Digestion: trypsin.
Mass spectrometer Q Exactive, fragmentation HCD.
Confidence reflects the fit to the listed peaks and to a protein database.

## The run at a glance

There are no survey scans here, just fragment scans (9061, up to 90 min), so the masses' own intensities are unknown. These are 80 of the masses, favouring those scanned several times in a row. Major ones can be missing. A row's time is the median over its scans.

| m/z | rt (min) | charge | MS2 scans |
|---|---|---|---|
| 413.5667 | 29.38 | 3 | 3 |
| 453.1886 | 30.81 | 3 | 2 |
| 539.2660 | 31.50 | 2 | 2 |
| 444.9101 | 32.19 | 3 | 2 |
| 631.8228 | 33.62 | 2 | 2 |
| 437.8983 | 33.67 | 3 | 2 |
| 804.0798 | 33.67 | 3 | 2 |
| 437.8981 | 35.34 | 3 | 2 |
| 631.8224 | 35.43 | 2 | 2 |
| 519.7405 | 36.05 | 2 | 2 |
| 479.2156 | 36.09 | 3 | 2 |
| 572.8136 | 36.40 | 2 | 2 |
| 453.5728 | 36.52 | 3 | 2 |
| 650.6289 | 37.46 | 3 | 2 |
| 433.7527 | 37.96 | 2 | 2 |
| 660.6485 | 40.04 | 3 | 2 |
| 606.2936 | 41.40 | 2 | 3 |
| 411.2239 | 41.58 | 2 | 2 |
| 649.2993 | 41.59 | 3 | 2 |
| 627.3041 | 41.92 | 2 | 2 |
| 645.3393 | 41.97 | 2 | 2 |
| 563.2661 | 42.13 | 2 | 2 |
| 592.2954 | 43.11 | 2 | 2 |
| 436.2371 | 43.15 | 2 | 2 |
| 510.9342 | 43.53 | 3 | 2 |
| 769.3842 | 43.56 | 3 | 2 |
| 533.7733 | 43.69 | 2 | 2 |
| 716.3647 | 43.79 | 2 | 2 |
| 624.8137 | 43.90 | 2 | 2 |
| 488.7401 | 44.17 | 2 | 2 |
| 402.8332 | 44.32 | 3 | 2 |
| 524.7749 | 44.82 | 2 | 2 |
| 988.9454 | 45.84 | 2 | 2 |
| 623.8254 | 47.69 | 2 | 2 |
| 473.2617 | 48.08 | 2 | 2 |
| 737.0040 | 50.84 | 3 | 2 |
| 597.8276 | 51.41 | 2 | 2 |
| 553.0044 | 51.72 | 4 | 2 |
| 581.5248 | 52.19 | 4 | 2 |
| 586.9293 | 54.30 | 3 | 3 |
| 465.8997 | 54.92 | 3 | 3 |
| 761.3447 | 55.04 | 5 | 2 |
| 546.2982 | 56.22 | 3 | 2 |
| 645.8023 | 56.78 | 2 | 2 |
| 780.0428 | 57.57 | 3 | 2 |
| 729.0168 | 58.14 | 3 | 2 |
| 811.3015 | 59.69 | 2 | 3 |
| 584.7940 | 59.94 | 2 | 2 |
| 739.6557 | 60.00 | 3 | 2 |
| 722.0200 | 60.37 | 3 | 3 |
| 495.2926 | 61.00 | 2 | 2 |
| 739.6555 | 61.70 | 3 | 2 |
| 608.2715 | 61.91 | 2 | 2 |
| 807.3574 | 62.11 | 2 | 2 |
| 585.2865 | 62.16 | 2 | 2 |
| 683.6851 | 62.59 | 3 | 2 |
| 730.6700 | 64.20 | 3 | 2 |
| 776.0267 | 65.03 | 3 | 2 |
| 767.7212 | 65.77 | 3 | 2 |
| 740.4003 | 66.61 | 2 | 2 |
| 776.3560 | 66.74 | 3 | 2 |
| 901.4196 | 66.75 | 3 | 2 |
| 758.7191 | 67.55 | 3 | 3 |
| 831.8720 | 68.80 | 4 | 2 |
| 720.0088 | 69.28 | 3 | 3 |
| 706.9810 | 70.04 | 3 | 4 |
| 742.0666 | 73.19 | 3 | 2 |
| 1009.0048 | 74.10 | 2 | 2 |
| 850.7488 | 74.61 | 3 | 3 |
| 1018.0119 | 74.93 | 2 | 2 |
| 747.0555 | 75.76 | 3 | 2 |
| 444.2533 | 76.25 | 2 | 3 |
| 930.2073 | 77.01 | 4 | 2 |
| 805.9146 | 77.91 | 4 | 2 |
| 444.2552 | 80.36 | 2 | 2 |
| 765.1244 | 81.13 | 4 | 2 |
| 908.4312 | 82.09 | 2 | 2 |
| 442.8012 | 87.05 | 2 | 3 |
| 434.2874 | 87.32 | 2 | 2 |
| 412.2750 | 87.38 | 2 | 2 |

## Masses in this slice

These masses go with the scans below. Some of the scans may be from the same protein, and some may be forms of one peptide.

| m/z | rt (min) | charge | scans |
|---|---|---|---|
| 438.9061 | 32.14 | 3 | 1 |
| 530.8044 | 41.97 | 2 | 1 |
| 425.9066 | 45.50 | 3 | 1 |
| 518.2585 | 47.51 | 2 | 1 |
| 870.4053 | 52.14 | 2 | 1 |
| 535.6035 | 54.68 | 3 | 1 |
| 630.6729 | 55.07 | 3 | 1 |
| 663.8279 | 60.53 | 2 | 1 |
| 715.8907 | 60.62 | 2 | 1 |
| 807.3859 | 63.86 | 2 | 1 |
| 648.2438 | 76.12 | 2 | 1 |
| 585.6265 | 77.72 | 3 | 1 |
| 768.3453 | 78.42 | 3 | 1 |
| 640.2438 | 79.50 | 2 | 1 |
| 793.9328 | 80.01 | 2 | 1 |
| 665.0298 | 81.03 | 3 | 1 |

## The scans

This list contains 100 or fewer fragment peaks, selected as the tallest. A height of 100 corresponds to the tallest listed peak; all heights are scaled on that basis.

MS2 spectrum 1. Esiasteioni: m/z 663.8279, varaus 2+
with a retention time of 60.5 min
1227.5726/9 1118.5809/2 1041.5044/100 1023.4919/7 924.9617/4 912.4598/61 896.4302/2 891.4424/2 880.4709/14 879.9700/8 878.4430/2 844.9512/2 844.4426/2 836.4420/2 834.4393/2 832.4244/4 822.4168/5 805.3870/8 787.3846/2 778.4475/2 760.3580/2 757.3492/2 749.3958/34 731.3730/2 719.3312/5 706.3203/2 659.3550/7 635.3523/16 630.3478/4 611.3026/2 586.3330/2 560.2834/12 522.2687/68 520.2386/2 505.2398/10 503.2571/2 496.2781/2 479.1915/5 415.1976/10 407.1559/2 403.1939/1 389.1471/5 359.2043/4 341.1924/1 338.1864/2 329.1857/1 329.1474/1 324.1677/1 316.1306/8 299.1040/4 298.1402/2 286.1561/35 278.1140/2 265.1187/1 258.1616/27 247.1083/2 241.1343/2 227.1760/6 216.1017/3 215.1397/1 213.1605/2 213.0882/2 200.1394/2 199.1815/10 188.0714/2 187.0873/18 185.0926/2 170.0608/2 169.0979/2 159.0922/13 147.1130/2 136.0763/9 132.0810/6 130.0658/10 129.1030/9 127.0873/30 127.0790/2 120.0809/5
Sequences that fit:
1. VWEYNLPSRY, very strong
Assignments: 338.1864 is y(2); 522.2687 is y(4); 635.3523 is y(5); 749.3958 is y(6); 912.4598 is y(7); 1041.5044 is y(8); 1227.5726 is y(9); 286.1561 is b(2); 415.1976 is b(3); 805.3870 is b(6); 505.2398 is y(4)-NH3; 1023.4919 is y(8)-H2O; 787.3846 is b(6)-H2O; 258.1616 is a(2); 185.0926 is int. PS; 278.1140 is int. YN; 316.1306 is int. WE; 341.1924 is int. PSR; 389.1471 is int. EYN-H2O; 407.1559 is int. EYN; 479.1915 is int. WEY; 520.2386 is int. EYNL; 136.0763 is immonium Y; 159.0922 is immonium W

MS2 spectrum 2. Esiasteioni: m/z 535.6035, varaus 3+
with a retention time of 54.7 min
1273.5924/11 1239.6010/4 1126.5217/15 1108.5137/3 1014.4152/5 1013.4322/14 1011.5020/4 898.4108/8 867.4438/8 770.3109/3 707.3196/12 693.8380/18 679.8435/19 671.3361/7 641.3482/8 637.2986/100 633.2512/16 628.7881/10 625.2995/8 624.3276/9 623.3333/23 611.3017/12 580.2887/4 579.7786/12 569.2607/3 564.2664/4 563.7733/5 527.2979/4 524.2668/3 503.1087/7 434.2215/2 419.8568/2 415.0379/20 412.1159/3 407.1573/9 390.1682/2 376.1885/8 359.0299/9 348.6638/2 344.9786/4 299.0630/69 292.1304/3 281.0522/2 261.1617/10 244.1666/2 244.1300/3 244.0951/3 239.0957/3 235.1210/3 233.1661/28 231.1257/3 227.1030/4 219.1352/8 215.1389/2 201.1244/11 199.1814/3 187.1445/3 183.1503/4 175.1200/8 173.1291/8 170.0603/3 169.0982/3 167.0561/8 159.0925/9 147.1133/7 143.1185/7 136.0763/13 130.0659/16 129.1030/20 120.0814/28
Sequences that fit:
1. FLDKHPEYQDLIS, very strong
Assignments: 219.1352 is y(2); 261.1617 is b(2); 376.1885 is b(3); 641.3482 is b(5); 867.4438 is b(7); 434.2215 is b(7)^2+; 579.7786 is b(9)^2+; 1273.5924 is b(10); 637.2986 is b(10)^2+; 693.8380 is b(11)^2+; 201.1244 is y(2)-H2O; 244.1300 is b(4)-NH3^2+; 623.3333 is b(5)-H2O; 624.3276 is b(5)-NH3; 628.7881 is b(10)-NH3^2+; 233.1661 is a(2); 227.1030 is int. PE; 235.1210 is int. HP; 244.0951 is int. QD; 292.1304 is int. YQ; 390.1682 is int. PEY; 407.1573 is int. YQD; 633.2512 is int. PEYQD; 120.0814 is immonium F; 136.0763 is immonium Y

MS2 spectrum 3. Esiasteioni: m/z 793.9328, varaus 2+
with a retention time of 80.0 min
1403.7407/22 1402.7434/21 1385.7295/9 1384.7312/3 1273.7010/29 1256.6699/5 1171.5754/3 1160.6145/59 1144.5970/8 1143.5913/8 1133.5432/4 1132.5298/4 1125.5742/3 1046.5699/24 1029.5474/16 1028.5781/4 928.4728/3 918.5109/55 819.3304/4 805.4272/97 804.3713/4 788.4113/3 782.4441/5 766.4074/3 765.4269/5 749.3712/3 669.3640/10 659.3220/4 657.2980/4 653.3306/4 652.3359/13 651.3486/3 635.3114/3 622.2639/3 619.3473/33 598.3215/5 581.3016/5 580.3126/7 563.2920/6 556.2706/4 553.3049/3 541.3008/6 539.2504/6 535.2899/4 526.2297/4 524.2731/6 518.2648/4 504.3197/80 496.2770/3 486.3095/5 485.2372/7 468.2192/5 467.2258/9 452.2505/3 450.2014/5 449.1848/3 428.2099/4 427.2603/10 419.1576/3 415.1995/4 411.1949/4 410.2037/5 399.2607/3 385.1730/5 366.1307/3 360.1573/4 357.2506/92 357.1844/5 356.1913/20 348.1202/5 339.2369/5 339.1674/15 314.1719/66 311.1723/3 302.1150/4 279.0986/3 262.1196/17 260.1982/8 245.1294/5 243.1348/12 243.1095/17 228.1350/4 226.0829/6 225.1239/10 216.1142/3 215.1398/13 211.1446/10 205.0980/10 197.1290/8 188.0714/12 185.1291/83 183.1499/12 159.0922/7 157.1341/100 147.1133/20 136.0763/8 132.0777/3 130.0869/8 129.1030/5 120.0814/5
Sequences that fit:
1. AIELNQIWDFPIK, very strong
Assignments: 147.1133 is y(1); 260.1982 is y(2); 357.2506 is y(3); 504.3197 is y(4); 619.3473 is y(5); 805.4272 is y(6); 918.5109 is y(7); 1046.5699 is y(8); 1160.6145 is y(9); 1273.7010 is y(10); 1402.7434 is y(11); 185.1291 is b(2); 314.1719 is b(3); 427.2603 is b(4); 541.3008 is b(5); 669.3640 is b(6); 782.4441 is b(7); 129.1030 is y(1)-H2O; 130.0869 is y(1)-NH3; 486.3095 is y(4)-H2O; 1029.5474 is y(8)-NH3; 1143.5913 is y(9)-NH3; 1256.6699 is y(10)-NH3; 1384.7312 is y(11)-H2O; 524.2731 is b(5)-NH3; 651.3486 is b(6)-H2O; 652.3359 is b(6)-NH3; 157.1341 is a(2); 399.2607 is a(4); 183.1499 is int. PI-CO; 211.1446 is int. PI; 215.1398 is int. IE-CO; 225.1239 is int. IE-H2O; 228.1350 is int. LN; 243.1095 is int. NQ; 243.1348 is int. IE; 245.1294 is int. FP; 302.1150 is int. WD; 356.1913 is int. LNQ; 360.1573 is int. DFP; 415.1995 is int. IWD; 449.1848 is int. WDF; 485.2372 is int. ELNQ; 120.0814 is immonium F; 159.0922 is immonium W; 1144.5970 is y(9)-NH3 13C; 1403.7407 is y(11) 13C

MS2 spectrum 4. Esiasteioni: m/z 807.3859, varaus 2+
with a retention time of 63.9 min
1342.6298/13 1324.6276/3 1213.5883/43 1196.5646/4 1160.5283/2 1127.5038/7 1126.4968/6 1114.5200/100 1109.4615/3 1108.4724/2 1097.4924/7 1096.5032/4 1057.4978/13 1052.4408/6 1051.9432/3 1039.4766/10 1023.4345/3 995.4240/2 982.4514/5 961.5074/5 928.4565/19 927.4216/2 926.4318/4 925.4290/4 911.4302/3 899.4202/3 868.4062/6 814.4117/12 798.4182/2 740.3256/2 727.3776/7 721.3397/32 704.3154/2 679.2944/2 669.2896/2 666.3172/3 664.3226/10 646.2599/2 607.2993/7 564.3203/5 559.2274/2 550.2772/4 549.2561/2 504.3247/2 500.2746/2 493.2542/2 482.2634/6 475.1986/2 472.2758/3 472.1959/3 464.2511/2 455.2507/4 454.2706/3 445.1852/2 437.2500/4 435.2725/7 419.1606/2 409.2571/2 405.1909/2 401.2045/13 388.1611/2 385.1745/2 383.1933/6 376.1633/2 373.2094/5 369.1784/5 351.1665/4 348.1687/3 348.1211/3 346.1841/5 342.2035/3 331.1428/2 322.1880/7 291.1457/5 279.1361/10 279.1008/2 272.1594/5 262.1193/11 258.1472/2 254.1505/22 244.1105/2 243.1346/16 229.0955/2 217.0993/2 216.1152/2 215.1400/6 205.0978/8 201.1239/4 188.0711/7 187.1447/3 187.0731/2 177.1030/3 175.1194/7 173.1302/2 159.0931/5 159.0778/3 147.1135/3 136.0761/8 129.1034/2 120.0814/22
Sequences that fit:
1. GTLEVGENSYEIFR, strong
Assignments: 175.1194 is y(1); 322.1880 is y(2); 435.2725 is y(3); 564.3203 is y(4); 727.3776 is y(5); 814.4117 is y(6); 928.4565 is y(7); 1057.4978 is y(8); 1114.5200 is y(9); 1213.5883 is y(10); 607.2993 is y(10)^2+; 1342.6298 is y(11); 159.0778 is b(2); 272.1594 is b(3); 401.2045 is b(4); 500.2746 is b(5); 911.4302 is y(7)-NH3; 1096.5032 is y(9)-H2O; 1097.4924 is y(9)-NH3; 1196.5646 is y(10)-NH3; 1324.6276 is y(11)-H2O; 254.1505 is b(3)-H2O; 383.1933 is b(4)-H2O; 482.2634 is b(5)-H2O; 373.2094 is a(4); 472.2758 is a(5); 187.0731 is int. GE; 187.1447 is int. TL-CO; 215.1400 is int. TL; 243.1346 is int. LE; 342.2035 is int. LEV; 120.0814 is immonium F; 136.0761 is immonium Y

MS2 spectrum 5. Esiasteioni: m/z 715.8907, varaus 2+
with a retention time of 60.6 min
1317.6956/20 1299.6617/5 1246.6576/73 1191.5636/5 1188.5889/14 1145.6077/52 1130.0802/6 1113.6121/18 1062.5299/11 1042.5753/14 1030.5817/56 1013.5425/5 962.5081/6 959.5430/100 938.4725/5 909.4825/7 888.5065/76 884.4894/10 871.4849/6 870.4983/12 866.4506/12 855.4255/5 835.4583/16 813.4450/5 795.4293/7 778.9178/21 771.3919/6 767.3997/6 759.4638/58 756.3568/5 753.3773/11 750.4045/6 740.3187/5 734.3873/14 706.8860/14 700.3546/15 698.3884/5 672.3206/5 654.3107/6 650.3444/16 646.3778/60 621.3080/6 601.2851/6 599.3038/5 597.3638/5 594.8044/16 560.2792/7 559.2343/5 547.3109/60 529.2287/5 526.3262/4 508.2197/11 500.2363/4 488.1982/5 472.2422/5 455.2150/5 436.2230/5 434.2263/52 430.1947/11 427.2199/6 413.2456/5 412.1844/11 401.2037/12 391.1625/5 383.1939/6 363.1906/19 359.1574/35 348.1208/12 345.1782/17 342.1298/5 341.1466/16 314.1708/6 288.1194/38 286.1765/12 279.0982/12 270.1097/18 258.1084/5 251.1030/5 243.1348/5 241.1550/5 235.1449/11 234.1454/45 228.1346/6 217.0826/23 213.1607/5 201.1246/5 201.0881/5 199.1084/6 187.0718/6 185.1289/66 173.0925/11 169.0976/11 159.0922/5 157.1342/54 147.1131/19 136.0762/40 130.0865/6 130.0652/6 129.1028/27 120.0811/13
Sequences that fit:
1. IATDAAELVLAESK, very strong
Assignments: 147.1131 is y(1); 234.1454 is y(2); 363.1906 is y(3); 434.2263 is y(4); 547.3109 is y(5); 646.3778 is y(6); 759.4638 is y(7); 888.5065 is y(8); 959.5430 is y(9); 1030.5817 is y(10); 1145.6077 is y(11); 1246.6576 is y(12); 1317.6956 is y(13); 185.1289 is b(2); 286.1765 is b(3); 401.2037 is b(4); 472.2422 is b(5); 672.3206 is b(7); 129.1028 is y(1)-H2O; 130.0865 is y(1)-NH3; 345.1782 is y(3)-H2O; 870.4983 is y(8)-H2O; 871.4849 is y(8)-NH3; 650.3444 is y(13)-H2O^2+; 383.1939 is b(4)-H2O; 654.3107 is b(7)-H2O; 767.3997 is b(8)-H2O; 157.1342 is a(2); 706.8860 is parent-H2O^2+; 173.0925 is int. AT; 187.0718 is int. DA; 201.0881 is int. AE; 213.1607 is int. LV; 217.0826 is int. TD; 243.1348 is int. EL; 258.1084 is int. DAA; 270.1097 is int. ATD-H2O; 288.1194 is int. ATD; 314.1708 is int. AEL; 359.1574 is int. ATDA

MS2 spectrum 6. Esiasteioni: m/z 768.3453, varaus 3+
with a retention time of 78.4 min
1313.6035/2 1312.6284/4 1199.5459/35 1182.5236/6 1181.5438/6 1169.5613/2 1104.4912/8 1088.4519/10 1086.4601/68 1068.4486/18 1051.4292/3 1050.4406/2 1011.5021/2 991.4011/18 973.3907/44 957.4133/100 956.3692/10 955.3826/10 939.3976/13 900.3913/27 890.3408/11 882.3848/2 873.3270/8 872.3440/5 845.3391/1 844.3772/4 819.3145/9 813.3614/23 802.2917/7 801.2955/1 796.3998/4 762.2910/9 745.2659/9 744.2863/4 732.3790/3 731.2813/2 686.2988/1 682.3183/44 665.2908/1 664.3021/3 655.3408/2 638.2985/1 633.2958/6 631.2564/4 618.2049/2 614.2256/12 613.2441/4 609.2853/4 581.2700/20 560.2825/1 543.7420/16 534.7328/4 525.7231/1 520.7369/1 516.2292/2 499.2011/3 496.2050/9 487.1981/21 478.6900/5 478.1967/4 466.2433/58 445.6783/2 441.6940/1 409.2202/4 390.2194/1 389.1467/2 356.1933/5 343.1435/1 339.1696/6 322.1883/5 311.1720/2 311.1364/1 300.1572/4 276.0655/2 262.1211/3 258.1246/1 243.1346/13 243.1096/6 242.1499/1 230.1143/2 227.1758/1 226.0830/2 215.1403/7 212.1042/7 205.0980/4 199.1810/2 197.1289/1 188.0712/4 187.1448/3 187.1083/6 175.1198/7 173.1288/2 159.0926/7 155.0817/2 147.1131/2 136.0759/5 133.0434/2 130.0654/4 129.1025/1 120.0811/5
Sequences that fit:
1. QNLC[Carbamidomethyl]DMGATILEGSMTDGSFR, very strong
Assignments: 175.1198 is y(1); 322.1883 is y(2); 409.2202 is y(3); 466.2433 is y(4); 581.2700 is y(5); 682.3183 is y(6); 813.3614 is y(7); 900.3913 is y(8); 957.4133 is y(9); 1086.4601 is y(10); 1199.5459 is y(11); 1312.6284 is y(12); 243.1096 is b(2); 356.1933 is b(3); 516.2292 is b(4); 631.2564 is b(5); 762.2910 is b(6); 819.3145 is b(7); 890.3408 is b(8); 991.4011 is b(9); 1104.4912 is b(10); 664.3021 is y(6)-H2O; 665.2908 is y(6)-NH3; 882.3848 is y(8)-H2O; 441.6940 is y(8)-H2O^2+; 939.3976 is y(9)-H2O; 1068.4486 is y(10)-H2O; 534.7328 is y(10)-H2O^2+; 1181.5438 is y(11)-H2O; 1182.5236 is y(11)-NH3; 226.0830 is b(2)-NH3; 339.1696 is b(3)-NH3; 499.2011 is b(4)-NH3; 613.2441 is b(5)-H2O; 614.2256 is b(5)-NH3; 744.2863 is b(6)-H2O; 745.2659 is b(6)-NH3; 801.2955 is b(7)-H2O; 802.2917 is b(7)-NH3; 872.3440 is b(8)-H2O; 873.3270 is b(8)-NH3; 973.3907 is b(9)-H2O; 187.1448 is int. TI-CO; 197.1289 is int. TI-H2O; 199.1810 is int. IL-CO; 212.1042 is int. GAT-H2O; 215.1403 is int. TI; 227.1758 is int. IL; 230.1143 is int. GAT; 243.1346 is int. LE; 276.0655 is int. C[Carbamidomethyl]D; 300.1572 is int. LEG; 120.0811 is immonium F; 133.0434 is immonium C(cam)

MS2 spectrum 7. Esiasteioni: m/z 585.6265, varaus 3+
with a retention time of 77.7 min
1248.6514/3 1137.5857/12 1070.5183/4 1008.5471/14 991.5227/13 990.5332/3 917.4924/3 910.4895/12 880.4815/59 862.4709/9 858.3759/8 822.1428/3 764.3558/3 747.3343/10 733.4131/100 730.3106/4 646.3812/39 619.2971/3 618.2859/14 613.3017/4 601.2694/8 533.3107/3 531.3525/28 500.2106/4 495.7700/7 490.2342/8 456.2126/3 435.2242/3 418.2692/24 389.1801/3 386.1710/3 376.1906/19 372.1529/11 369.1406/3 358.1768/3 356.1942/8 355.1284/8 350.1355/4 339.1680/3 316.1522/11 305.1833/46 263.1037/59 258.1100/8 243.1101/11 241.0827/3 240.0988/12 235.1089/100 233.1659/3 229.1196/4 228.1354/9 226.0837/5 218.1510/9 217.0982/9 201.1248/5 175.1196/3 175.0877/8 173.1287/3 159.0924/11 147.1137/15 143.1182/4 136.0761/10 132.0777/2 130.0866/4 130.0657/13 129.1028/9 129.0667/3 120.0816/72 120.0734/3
Sequences that fit:
1. DFLNQEQFSDLLSAK, very strong
Assignments: 147.1137 is y(1); 218.1510 is y(2); 305.1833 is y(3); 418.2692 is y(4); 531.3525 is y(5); 646.3812 is y(6); 733.4131 is y(7); 880.4815 is y(8); 1008.5471 is y(9); 1137.5857 is y(10); 263.1037 is b(2); 376.1906 is b(3); 490.2342 is b(4); 618.2859 is b(5); 747.3343 is b(6); 129.1028 is y(1)-H2O; 130.0866 is y(1)-NH3; 201.1248 is y(2)-NH3; 862.4709 is y(8)-H2O; 990.5332 is y(9)-H2O; 991.5227 is y(9)-NH3; 495.7700 is y(9)-H2O^2+; 358.1768 is b(3)-H2O; 601.2694 is b(5)-NH3; 730.3106 is b(6)-NH3; 858.3759 is b(7)-NH3; 235.1089 is a(2); 228.1354 is int. LN; 229.1196 is int. DL; 240.0988 is int. QE-H2O; 243.1101 is int. NQ; 258.1100 is int. QE; 316.1522 is int. SDL; 350.1355 is int. FSD; 356.1942 is int. LNQ; 372.1529 is int. NQE; 386.1710 is int. QEQ; 500.2106 is int. NQEQ; 120.0816 is immonium F

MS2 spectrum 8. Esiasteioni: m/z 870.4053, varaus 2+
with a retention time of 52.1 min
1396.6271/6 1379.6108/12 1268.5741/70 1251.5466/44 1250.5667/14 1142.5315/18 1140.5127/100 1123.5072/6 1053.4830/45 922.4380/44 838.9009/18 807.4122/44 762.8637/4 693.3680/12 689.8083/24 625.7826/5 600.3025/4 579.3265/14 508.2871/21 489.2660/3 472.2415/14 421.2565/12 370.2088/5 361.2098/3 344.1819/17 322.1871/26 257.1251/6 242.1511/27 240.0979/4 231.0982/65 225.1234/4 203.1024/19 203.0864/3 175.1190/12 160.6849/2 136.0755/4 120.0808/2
Sequences that fit:
1. TELQQSMDNNASVFR, very strong
Assignments: 175.1190 is y(1); 322.1871 is y(2); 421.2565 is y(3); 508.2871 is y(4); 579.3265 is y(5); 693.3680 is y(6); 807.4122 is y(7); 922.4380 is y(8); 1053.4830 is y(9); 1140.5127 is y(10); 1268.5741 is y(11); 1396.6271 is y(12); 231.0982 is b(2); 344.1819 is b(3); 472.2415 is b(4); 600.3025 is b(5); 1250.5667 is y(11)-H2O; 1251.5466 is y(11)-NH3; 625.7826 is y(11)-H2O^2+; 1379.6108 is y(12)-NH3; 689.8083 is y(12)-H2O^2+; 203.1024 is a(2); 242.1511 is int. LQ; 257.1251 is int. QQ; 370.2088 is int. LQQ; 120.0808 is immonium F

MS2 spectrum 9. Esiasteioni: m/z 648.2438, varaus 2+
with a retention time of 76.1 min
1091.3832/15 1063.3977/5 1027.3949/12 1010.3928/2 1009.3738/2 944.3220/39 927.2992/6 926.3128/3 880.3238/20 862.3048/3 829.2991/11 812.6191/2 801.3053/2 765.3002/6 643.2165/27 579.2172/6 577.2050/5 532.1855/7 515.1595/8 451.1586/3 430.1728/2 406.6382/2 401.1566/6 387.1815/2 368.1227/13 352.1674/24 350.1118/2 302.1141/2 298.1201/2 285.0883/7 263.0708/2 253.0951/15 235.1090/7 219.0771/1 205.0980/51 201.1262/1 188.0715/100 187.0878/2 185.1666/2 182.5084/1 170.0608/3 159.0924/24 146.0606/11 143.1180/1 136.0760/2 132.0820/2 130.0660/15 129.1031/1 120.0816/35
Sequences that fit:
1. DHDM[Oxidation]QWDFW, very strong
Assignments: 205.0980 is y(1); 352.1674 is y(2); 253.0951 is b(2); 368.1227 is b(3); 515.1595 is b(4); 643.2165 is b(5); 829.2991 is b(6); 944.3220 is b(7); 1091.3832 is b(8); 187.0878 is y(1)-H2O; 350.1118 is b(3)-H2O; 451.1586 is b(4)-CH4SO; 579.2172 is b(5)-CH4SO; 765.3002 is b(6)-CH4SO; 406.6382 is b(6)-NH3^2+; 880.3238 is b(7)-CH4SO; 926.3128 is b(7)-H2O; 927.2992 is b(7)-NH3; 1027.3949 is b(8)-CH4SO; 801.3053 is a(6); 1063.3977 is a(8); 263.0708 is int. DM[Oxidation]; 302.1141 is int. WD; 430.1728 is int. QWD; 120.0816 is immonium F; 159.0924 is immonium W

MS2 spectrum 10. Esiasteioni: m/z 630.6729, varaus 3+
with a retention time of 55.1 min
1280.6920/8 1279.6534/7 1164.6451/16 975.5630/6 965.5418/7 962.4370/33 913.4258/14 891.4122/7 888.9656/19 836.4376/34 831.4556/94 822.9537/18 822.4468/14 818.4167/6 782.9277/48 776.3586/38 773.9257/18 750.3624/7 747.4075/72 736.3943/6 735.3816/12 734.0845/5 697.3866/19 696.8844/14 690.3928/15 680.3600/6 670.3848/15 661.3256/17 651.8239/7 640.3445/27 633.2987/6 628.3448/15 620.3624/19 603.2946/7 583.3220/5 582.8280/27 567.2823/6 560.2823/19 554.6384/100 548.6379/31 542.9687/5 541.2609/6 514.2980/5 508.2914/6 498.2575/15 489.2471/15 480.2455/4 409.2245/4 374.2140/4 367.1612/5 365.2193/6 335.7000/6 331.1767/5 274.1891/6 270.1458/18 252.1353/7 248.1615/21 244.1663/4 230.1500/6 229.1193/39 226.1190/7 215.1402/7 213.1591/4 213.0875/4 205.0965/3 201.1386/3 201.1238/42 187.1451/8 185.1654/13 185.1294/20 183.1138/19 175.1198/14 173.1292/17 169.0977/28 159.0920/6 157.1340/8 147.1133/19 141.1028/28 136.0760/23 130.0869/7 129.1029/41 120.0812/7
Sequences that fit:
1. IDPATIDSLKTDSATLTK, very strong
Assignments: 147.1133 is y(1); 248.1615 is y(2); 620.3624 is y(6); 836.4376 is y(8); 1164.6451 is y(11); 582.8280 is y(11)^2+; 640.3445 is y(12)^2+; 696.8844 is y(13)^2+; 747.4075 is y(14)^2+; 782.9277 is y(15)^2+; 831.4556 is y(16)^2+; 554.6384 is y(16)^3+; 888.9656 is y(17)^2+; 229.1193 is b(2); 498.2575 is b(5); 129.1029 is y(1)-H2O; 130.0869 is y(1)-NH3; 230.1500 is y(2)-H2O; 773.9257 is y(15)-H2O^2+; 822.4468 is y(16)-H2O^2+; 480.2455 is b(5)-H2O; 201.1238 is a(2); 141.1028 is int. PA-CO; 169.0977 is int. PA; 187.1451 is int. TI-CO; 213.0875 is int. DP; 215.1402 is int. TI; 252.1353 is int. PAT-H2O; 270.1458 is int. PAT; 697.3866 is y(13)^2+ 13C; 822.9537 is y(16)-H2O^2+ 13C

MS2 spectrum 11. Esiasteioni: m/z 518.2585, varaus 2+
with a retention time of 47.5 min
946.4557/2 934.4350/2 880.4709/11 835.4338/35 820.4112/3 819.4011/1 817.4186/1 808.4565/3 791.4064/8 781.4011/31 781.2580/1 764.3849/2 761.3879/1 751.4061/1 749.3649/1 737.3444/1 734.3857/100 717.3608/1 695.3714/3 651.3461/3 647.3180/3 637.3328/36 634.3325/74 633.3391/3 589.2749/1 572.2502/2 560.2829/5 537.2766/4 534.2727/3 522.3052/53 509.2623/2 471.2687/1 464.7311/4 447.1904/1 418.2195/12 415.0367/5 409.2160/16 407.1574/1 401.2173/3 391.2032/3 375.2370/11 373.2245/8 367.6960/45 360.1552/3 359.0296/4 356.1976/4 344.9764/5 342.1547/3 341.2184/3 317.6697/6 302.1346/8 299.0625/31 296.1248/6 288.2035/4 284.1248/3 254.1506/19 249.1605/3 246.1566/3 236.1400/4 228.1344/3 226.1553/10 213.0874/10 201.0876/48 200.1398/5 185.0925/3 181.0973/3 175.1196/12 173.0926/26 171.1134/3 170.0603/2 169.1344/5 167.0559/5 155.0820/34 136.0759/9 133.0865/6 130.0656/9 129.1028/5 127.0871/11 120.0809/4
Sequences that fit:
1. AETPDFSIR, very strong
Assignments: 175.1196 is y(1); 288.2035 is y(2); 375.2370 is y(3); 522.3052 is y(4); 637.3328 is y(5); 734.3857 is y(6); 367.6960 is y(6)^2+; 835.4338 is y(7); 418.2195 is y(7)^2+; 201.0876 is b(2); 302.1346 is b(3); 717.3608 is y(6)-NH3; 817.4186 is y(7)-H2O; 409.2160 is y(7)-H2O^2+; 284.1248 is b(3)-H2O; 173.0926 is a(2); 185.0925 is int. PD-CO; 213.0874 is int. PD; 360.1552 is int. PDF; 447.1904 is int. PDFS; 120.0809 is immonium F

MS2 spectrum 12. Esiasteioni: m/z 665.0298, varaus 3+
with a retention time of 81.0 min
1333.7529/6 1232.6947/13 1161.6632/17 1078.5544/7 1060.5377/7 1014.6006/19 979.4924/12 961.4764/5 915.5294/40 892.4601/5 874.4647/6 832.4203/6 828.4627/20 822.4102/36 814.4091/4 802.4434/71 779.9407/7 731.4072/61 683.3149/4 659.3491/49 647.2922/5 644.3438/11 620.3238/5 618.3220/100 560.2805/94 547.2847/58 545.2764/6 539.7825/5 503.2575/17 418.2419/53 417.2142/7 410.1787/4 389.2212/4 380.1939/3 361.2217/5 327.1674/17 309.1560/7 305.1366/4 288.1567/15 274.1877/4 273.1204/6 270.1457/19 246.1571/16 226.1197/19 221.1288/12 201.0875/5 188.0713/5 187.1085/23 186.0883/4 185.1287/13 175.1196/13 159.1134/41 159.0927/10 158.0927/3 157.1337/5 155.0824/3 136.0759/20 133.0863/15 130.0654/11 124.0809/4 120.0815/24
Sequences that fit:
1. SVTFPQTAFVLALAEGSVR, very strong
Assignments: 175.1196 is y(1); 274.1877 is y(2); 361.2217 is y(3); 418.2419 is y(4); 547.2847 is y(5); 618.3220 is y(6); 731.4072 is y(7); 802.4434 is y(8); 915.5294 is y(9); 1014.6006 is y(10); 1161.6632 is y(11); 1232.6947 is y(12); 1333.7529 is y(13); 779.9407 is y(15)^2+; 187.1085 is b(2); 288.1567 is b(3); 832.4203 is b(8); 979.4924 is b(9); 1078.5544 is b(10); 158.0927 is y(1)-NH3; 270.1457 is b(3)-H2O; 417.2142 is b(4)-H2O; 814.4091 is b(8)-H2O; 961.4764 is b(9)-H2O; 159.1134 is a(2); 157.1337 is int. LA-CO; 185.1287 is int. LA; 201.0875 is int. AE; 226.1197 is int. PQ; 309.1560 is int. PQT-H2O; 327.1674 is int. PQT; 545.2764 is int. PQTAF; 644.3438 is int. PQTAFV; 120.0815 is immonium F

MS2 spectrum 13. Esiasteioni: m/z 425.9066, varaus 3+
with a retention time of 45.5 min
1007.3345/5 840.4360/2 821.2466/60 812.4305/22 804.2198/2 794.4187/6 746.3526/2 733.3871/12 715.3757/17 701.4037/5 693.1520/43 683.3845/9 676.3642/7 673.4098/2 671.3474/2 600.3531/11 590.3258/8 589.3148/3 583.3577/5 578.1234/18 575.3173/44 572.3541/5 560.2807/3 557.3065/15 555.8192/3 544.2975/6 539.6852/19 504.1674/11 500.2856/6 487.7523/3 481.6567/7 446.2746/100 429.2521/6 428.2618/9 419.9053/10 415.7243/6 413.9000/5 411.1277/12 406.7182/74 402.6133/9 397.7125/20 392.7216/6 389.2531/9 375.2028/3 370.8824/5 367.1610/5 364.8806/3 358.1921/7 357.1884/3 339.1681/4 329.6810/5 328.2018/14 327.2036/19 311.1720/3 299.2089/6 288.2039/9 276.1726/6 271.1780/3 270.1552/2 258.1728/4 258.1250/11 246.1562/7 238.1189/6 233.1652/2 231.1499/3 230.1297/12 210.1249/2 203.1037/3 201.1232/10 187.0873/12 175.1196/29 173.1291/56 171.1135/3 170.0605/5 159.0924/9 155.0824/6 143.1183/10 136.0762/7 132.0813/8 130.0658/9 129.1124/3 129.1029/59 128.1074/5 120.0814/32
Sequences that fit:
1. FKGLPGTEGTLR, very strong
Assignments: 175.1196 is y(1); 288.2039 is y(2); 389.2531 is y(3); 575.3173 is y(5); 676.3642 is y(6); 733.3871 is y(7); 276.1726 is b(2); 446.2746 is b(4); 600.3531 is b(6); 701.4037 is b(7); 415.7243 is b(8)^2+; 271.1780 is y(2)-NH3; 557.3065 is y(5)-H2O; 329.6810 is y(6)-H2O^2+; 715.3757 is y(7)-H2O; 358.1921 is y(7)-H2O^2+; 555.8192 is y(11)-H2O^2+; 428.2618 is b(4)-H2O; 429.2521 is b(4)-NH3; 683.3845 is b(7)-H2O; 812.4305 is b(8)-H2O; 406.7182 is b(8)-H2O^2+; 572.3541 is a(6); 673.4098 is a(7); 419.9053 is parent-H2O^3+; 143.1183 is int. GL-CO; 155.0824 is int. PG; 171.1135 is int. GL; 299.2089 is int. KGL; 120.0814 is immonium F; 129.1124 is immonium R

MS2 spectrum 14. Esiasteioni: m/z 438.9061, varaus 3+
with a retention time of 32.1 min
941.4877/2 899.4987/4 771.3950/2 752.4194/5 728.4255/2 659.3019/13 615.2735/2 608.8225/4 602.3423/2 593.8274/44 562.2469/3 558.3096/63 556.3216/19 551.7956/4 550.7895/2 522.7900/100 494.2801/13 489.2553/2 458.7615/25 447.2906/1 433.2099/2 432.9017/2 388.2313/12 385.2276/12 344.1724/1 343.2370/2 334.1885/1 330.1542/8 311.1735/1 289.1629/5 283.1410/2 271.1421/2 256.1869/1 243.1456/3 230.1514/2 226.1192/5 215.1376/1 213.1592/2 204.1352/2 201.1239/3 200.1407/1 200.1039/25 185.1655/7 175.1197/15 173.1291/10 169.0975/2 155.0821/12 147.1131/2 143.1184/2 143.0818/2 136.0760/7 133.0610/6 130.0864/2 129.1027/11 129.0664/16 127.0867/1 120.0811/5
Sequences that fit:
1. GAAAGAFGRPGGAVR, very strong
Assignments: 175.1197 is y(1); 556.3216 is y(6); 385.2276 is y(8)^2+; 458.7615 is y(9)^2+; 494.2801 is y(10)^2+; 522.7900 is y(11)^2+; 558.3096 is y(12)^2+; 593.8274 is y(13)^2+; 129.0664 is b(2); 200.1039 is b(3); 271.1421 is b(4); 752.4194 is y(8)-NH3; 243.1456 is a(4); 432.9017 is parent-H2O^3+; 127.0867 is int. PG-CO; 143.0818 is int. AA; 155.0821 is int. PG; 283.1410 is int. PGGA; 120.0811 is immonium F

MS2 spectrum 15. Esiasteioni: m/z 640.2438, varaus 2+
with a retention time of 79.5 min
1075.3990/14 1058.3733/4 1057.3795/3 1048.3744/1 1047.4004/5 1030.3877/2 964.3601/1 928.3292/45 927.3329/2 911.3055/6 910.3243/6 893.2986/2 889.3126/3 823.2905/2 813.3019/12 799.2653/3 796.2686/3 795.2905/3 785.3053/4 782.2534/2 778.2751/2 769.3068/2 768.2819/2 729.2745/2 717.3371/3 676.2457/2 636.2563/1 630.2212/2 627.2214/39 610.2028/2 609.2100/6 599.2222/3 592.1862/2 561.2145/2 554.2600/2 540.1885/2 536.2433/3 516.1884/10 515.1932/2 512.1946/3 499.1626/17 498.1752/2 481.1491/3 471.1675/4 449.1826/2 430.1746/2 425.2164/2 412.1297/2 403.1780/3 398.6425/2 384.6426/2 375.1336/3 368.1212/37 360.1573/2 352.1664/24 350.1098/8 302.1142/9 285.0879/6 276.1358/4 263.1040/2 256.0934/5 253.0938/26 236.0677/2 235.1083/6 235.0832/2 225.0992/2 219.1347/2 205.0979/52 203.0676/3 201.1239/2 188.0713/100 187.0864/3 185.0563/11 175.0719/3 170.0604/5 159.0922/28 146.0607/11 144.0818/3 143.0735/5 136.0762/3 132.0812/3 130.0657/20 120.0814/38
Relative to scan 9, the neutral mass is about 16.00 Da lighter. Shared peaks include that scan's b(2), b(3), y(1) and y(2). Moved by the same mass: that scan's b(4) to 499.1626, b(5) to 627.2214, b(6) to 813.3019, b(7) to 928.3292, b(8) to 1075.3990.
Sequences that fit:
1. DHDMQWDFW, very strong
Assignments: 205.0979 is y(1); 352.1664 is y(2); 253.0938 is b(2); 368.1212 is b(3); 499.1626 is b(4); 627.2214 is b(5); 813.3019 is b(6); 928.3292 is b(7); 1075.3990 is b(8); 187.0864 is y(1)-H2O; 449.1826 is y(3)-H2O; 235.0832 is b(2)-H2O; 350.1098 is b(3)-H2O; 481.1491 is b(4)-H2O; 609.2100 is b(5)-H2O; 795.2905 is b(6)-H2O; 796.2686 is b(6)-NH3; 398.6425 is b(6)-NH3^2+; 910.3243 is b(7)-H2O; 911.3055 is b(7)-NH3; 1057.3795 is b(8)-H2O; 1058.3733 is b(8)-NH3; 225.0992 is a(2); 471.1675 is a(4); 599.2222 is a(5); 785.3053 is a(6); 1047.4004 is a(8); 235.1083 is int. DF-CO; 263.1040 is int. DF; 302.1142 is int. WD; 375.1336 is int. DMQ; 430.1746 is int. QWD; 512.1946 is int. HDMQ; 561.2145 is int. DMQW; 120.0814 is immonium F; 159.0922 is immonium W

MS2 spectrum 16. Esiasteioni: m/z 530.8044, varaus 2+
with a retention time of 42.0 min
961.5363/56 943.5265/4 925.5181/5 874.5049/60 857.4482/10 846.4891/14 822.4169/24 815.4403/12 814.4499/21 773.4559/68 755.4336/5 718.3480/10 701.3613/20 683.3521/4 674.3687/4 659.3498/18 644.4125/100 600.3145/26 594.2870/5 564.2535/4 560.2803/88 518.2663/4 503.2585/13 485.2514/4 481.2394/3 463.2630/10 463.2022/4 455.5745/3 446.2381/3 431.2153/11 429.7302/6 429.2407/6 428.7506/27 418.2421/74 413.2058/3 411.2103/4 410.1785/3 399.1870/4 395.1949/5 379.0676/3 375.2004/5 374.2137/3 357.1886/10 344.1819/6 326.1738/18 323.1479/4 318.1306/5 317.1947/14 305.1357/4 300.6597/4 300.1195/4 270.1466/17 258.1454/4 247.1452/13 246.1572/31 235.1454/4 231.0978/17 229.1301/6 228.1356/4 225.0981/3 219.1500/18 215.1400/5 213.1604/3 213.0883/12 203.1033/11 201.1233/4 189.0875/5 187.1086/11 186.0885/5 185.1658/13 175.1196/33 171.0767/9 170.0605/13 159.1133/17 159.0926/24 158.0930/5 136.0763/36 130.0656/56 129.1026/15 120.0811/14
Sequences that fit:
1. VSTELITAAR, very strong
Assignments: 175.1196 is y(1); 246.1572 is y(2); 317.1947 is y(3); 418.2421 is y(4); 644.4125 is y(6); 773.4559 is y(7); 874.5049 is y(8); 961.5363 is y(9); 187.1086 is b(2); 158.0930 is y(1)-NH3; 229.1301 is y(2)-NH3; 428.7506 is y(8)-H2O^2+; 429.2407 is y(8)-NH3^2+; 943.5265 is y(9)-H2O; 270.1466 is b(3)-H2O; 399.1870 is b(4)-H2O; 159.1133 is a(2); 171.0767 is int. ST-H2O; 189.0875 is int. ST; 203.1033 is int. TE-CO; 213.0883 is int. TE-H2O; 215.1400 is int. IT; 231.0978 is int. TE; 300.1195 is int. STE-H2O; 318.1306 is int. STE; 326.1738 is int. TEL-H2O; 344.1819 is int. TEL; 431.2153 is int. STEL

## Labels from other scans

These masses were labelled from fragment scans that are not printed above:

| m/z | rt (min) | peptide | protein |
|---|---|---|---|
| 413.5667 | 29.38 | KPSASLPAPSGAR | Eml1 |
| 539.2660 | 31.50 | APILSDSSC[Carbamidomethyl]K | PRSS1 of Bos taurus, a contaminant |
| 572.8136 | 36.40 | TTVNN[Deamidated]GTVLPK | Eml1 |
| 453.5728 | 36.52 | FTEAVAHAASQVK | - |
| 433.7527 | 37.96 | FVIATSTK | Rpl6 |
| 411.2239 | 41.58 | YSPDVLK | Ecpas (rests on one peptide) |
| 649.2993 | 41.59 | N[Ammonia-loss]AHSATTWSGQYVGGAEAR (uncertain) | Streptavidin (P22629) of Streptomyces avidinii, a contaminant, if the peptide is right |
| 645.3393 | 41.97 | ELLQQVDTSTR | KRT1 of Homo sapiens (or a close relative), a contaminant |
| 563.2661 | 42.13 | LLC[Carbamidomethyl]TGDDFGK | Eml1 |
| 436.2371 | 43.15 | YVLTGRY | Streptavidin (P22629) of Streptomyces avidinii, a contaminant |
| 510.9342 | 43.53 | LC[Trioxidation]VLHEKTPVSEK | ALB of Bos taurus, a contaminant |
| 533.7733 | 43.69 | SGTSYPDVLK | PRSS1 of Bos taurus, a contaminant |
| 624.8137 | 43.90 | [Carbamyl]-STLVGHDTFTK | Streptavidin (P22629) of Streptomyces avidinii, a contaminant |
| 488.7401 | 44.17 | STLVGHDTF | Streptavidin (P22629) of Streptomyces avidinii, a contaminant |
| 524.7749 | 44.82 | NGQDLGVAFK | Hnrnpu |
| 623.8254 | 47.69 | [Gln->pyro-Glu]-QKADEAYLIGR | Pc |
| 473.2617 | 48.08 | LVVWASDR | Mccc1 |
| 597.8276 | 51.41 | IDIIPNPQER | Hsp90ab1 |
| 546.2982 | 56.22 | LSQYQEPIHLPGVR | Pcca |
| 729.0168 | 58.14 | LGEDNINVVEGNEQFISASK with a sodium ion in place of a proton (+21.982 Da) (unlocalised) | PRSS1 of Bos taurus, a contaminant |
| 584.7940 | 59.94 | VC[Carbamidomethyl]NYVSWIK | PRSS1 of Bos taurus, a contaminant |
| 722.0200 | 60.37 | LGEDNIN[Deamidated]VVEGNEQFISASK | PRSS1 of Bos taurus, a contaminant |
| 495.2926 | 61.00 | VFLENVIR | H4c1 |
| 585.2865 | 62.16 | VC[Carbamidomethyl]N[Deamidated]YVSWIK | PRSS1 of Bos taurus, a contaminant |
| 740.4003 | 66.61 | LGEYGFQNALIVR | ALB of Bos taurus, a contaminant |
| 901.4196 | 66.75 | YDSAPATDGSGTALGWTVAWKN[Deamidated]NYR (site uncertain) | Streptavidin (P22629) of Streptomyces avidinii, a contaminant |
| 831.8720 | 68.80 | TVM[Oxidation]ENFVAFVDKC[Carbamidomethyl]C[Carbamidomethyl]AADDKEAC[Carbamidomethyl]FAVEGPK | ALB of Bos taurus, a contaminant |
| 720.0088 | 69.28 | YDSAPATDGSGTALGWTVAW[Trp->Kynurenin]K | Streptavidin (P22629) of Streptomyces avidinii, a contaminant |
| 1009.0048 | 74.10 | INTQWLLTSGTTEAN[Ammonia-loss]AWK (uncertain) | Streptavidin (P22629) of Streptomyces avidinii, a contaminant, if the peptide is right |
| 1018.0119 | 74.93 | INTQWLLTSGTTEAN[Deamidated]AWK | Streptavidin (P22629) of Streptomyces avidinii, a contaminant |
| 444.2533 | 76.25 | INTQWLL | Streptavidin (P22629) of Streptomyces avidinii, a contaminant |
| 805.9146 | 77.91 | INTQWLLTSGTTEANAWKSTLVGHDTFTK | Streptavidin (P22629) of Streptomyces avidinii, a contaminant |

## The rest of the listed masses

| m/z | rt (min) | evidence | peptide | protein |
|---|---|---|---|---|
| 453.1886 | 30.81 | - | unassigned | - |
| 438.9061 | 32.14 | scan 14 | GAAAGAFGRPGGAVR | - |
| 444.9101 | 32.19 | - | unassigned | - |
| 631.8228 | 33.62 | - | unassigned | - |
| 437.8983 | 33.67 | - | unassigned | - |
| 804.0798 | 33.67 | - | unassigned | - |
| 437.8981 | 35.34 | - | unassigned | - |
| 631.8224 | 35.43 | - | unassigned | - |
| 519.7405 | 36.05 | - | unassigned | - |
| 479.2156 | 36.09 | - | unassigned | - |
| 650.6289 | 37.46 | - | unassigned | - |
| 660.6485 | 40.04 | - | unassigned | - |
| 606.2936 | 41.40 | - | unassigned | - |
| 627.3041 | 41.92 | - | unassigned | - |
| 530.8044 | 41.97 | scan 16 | VSTELITAAR | - |
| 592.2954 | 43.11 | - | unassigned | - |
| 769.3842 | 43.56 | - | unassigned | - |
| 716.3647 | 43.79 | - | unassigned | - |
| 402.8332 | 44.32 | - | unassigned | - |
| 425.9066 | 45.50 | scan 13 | FKGLPGTEGTLR | - |
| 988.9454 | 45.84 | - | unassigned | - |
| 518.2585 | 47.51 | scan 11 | AETPDFSIR | - |
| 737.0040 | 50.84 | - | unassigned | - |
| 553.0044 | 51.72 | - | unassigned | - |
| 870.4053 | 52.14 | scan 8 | TELQQSMDNNASVFR | - |
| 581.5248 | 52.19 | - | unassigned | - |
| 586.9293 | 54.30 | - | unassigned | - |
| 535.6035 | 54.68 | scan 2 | FLDKHPEYQDLIS | - |
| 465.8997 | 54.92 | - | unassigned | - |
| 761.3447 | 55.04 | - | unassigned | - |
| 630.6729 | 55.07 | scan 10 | IDPATIDSLKTDSATLTK | - |
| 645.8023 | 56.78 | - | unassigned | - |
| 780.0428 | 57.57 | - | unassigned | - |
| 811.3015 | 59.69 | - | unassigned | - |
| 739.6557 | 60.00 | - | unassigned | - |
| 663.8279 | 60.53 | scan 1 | VWEYNLPSRY | - |
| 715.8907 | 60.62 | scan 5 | IATDAAELVLAESK | - |
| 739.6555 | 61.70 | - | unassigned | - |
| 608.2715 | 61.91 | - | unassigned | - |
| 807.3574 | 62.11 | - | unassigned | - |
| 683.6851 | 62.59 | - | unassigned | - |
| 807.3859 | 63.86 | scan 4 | GTLEVGENSYEIFR | - |
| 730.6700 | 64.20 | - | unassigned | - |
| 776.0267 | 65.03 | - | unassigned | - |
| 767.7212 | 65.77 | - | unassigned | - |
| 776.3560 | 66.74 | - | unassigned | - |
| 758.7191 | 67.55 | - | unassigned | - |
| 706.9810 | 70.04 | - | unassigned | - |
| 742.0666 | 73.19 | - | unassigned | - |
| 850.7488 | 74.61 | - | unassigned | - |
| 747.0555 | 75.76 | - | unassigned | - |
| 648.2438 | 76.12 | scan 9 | DHDM[Oxidation]QWDFW | - |
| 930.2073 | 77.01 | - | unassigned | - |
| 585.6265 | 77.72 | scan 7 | DFLNQEQFSDLLSAK | - |
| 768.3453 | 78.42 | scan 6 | QNLC[Carbamidomethyl]DMGATILEGSMTDGSFR | - |
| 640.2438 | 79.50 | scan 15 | DHDMQWDFW | - |
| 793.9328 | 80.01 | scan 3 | AIELNQIWDFPIK | - |
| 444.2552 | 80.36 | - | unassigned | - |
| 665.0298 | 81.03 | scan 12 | SVTFPQTAFVLALAEGSVR | - |
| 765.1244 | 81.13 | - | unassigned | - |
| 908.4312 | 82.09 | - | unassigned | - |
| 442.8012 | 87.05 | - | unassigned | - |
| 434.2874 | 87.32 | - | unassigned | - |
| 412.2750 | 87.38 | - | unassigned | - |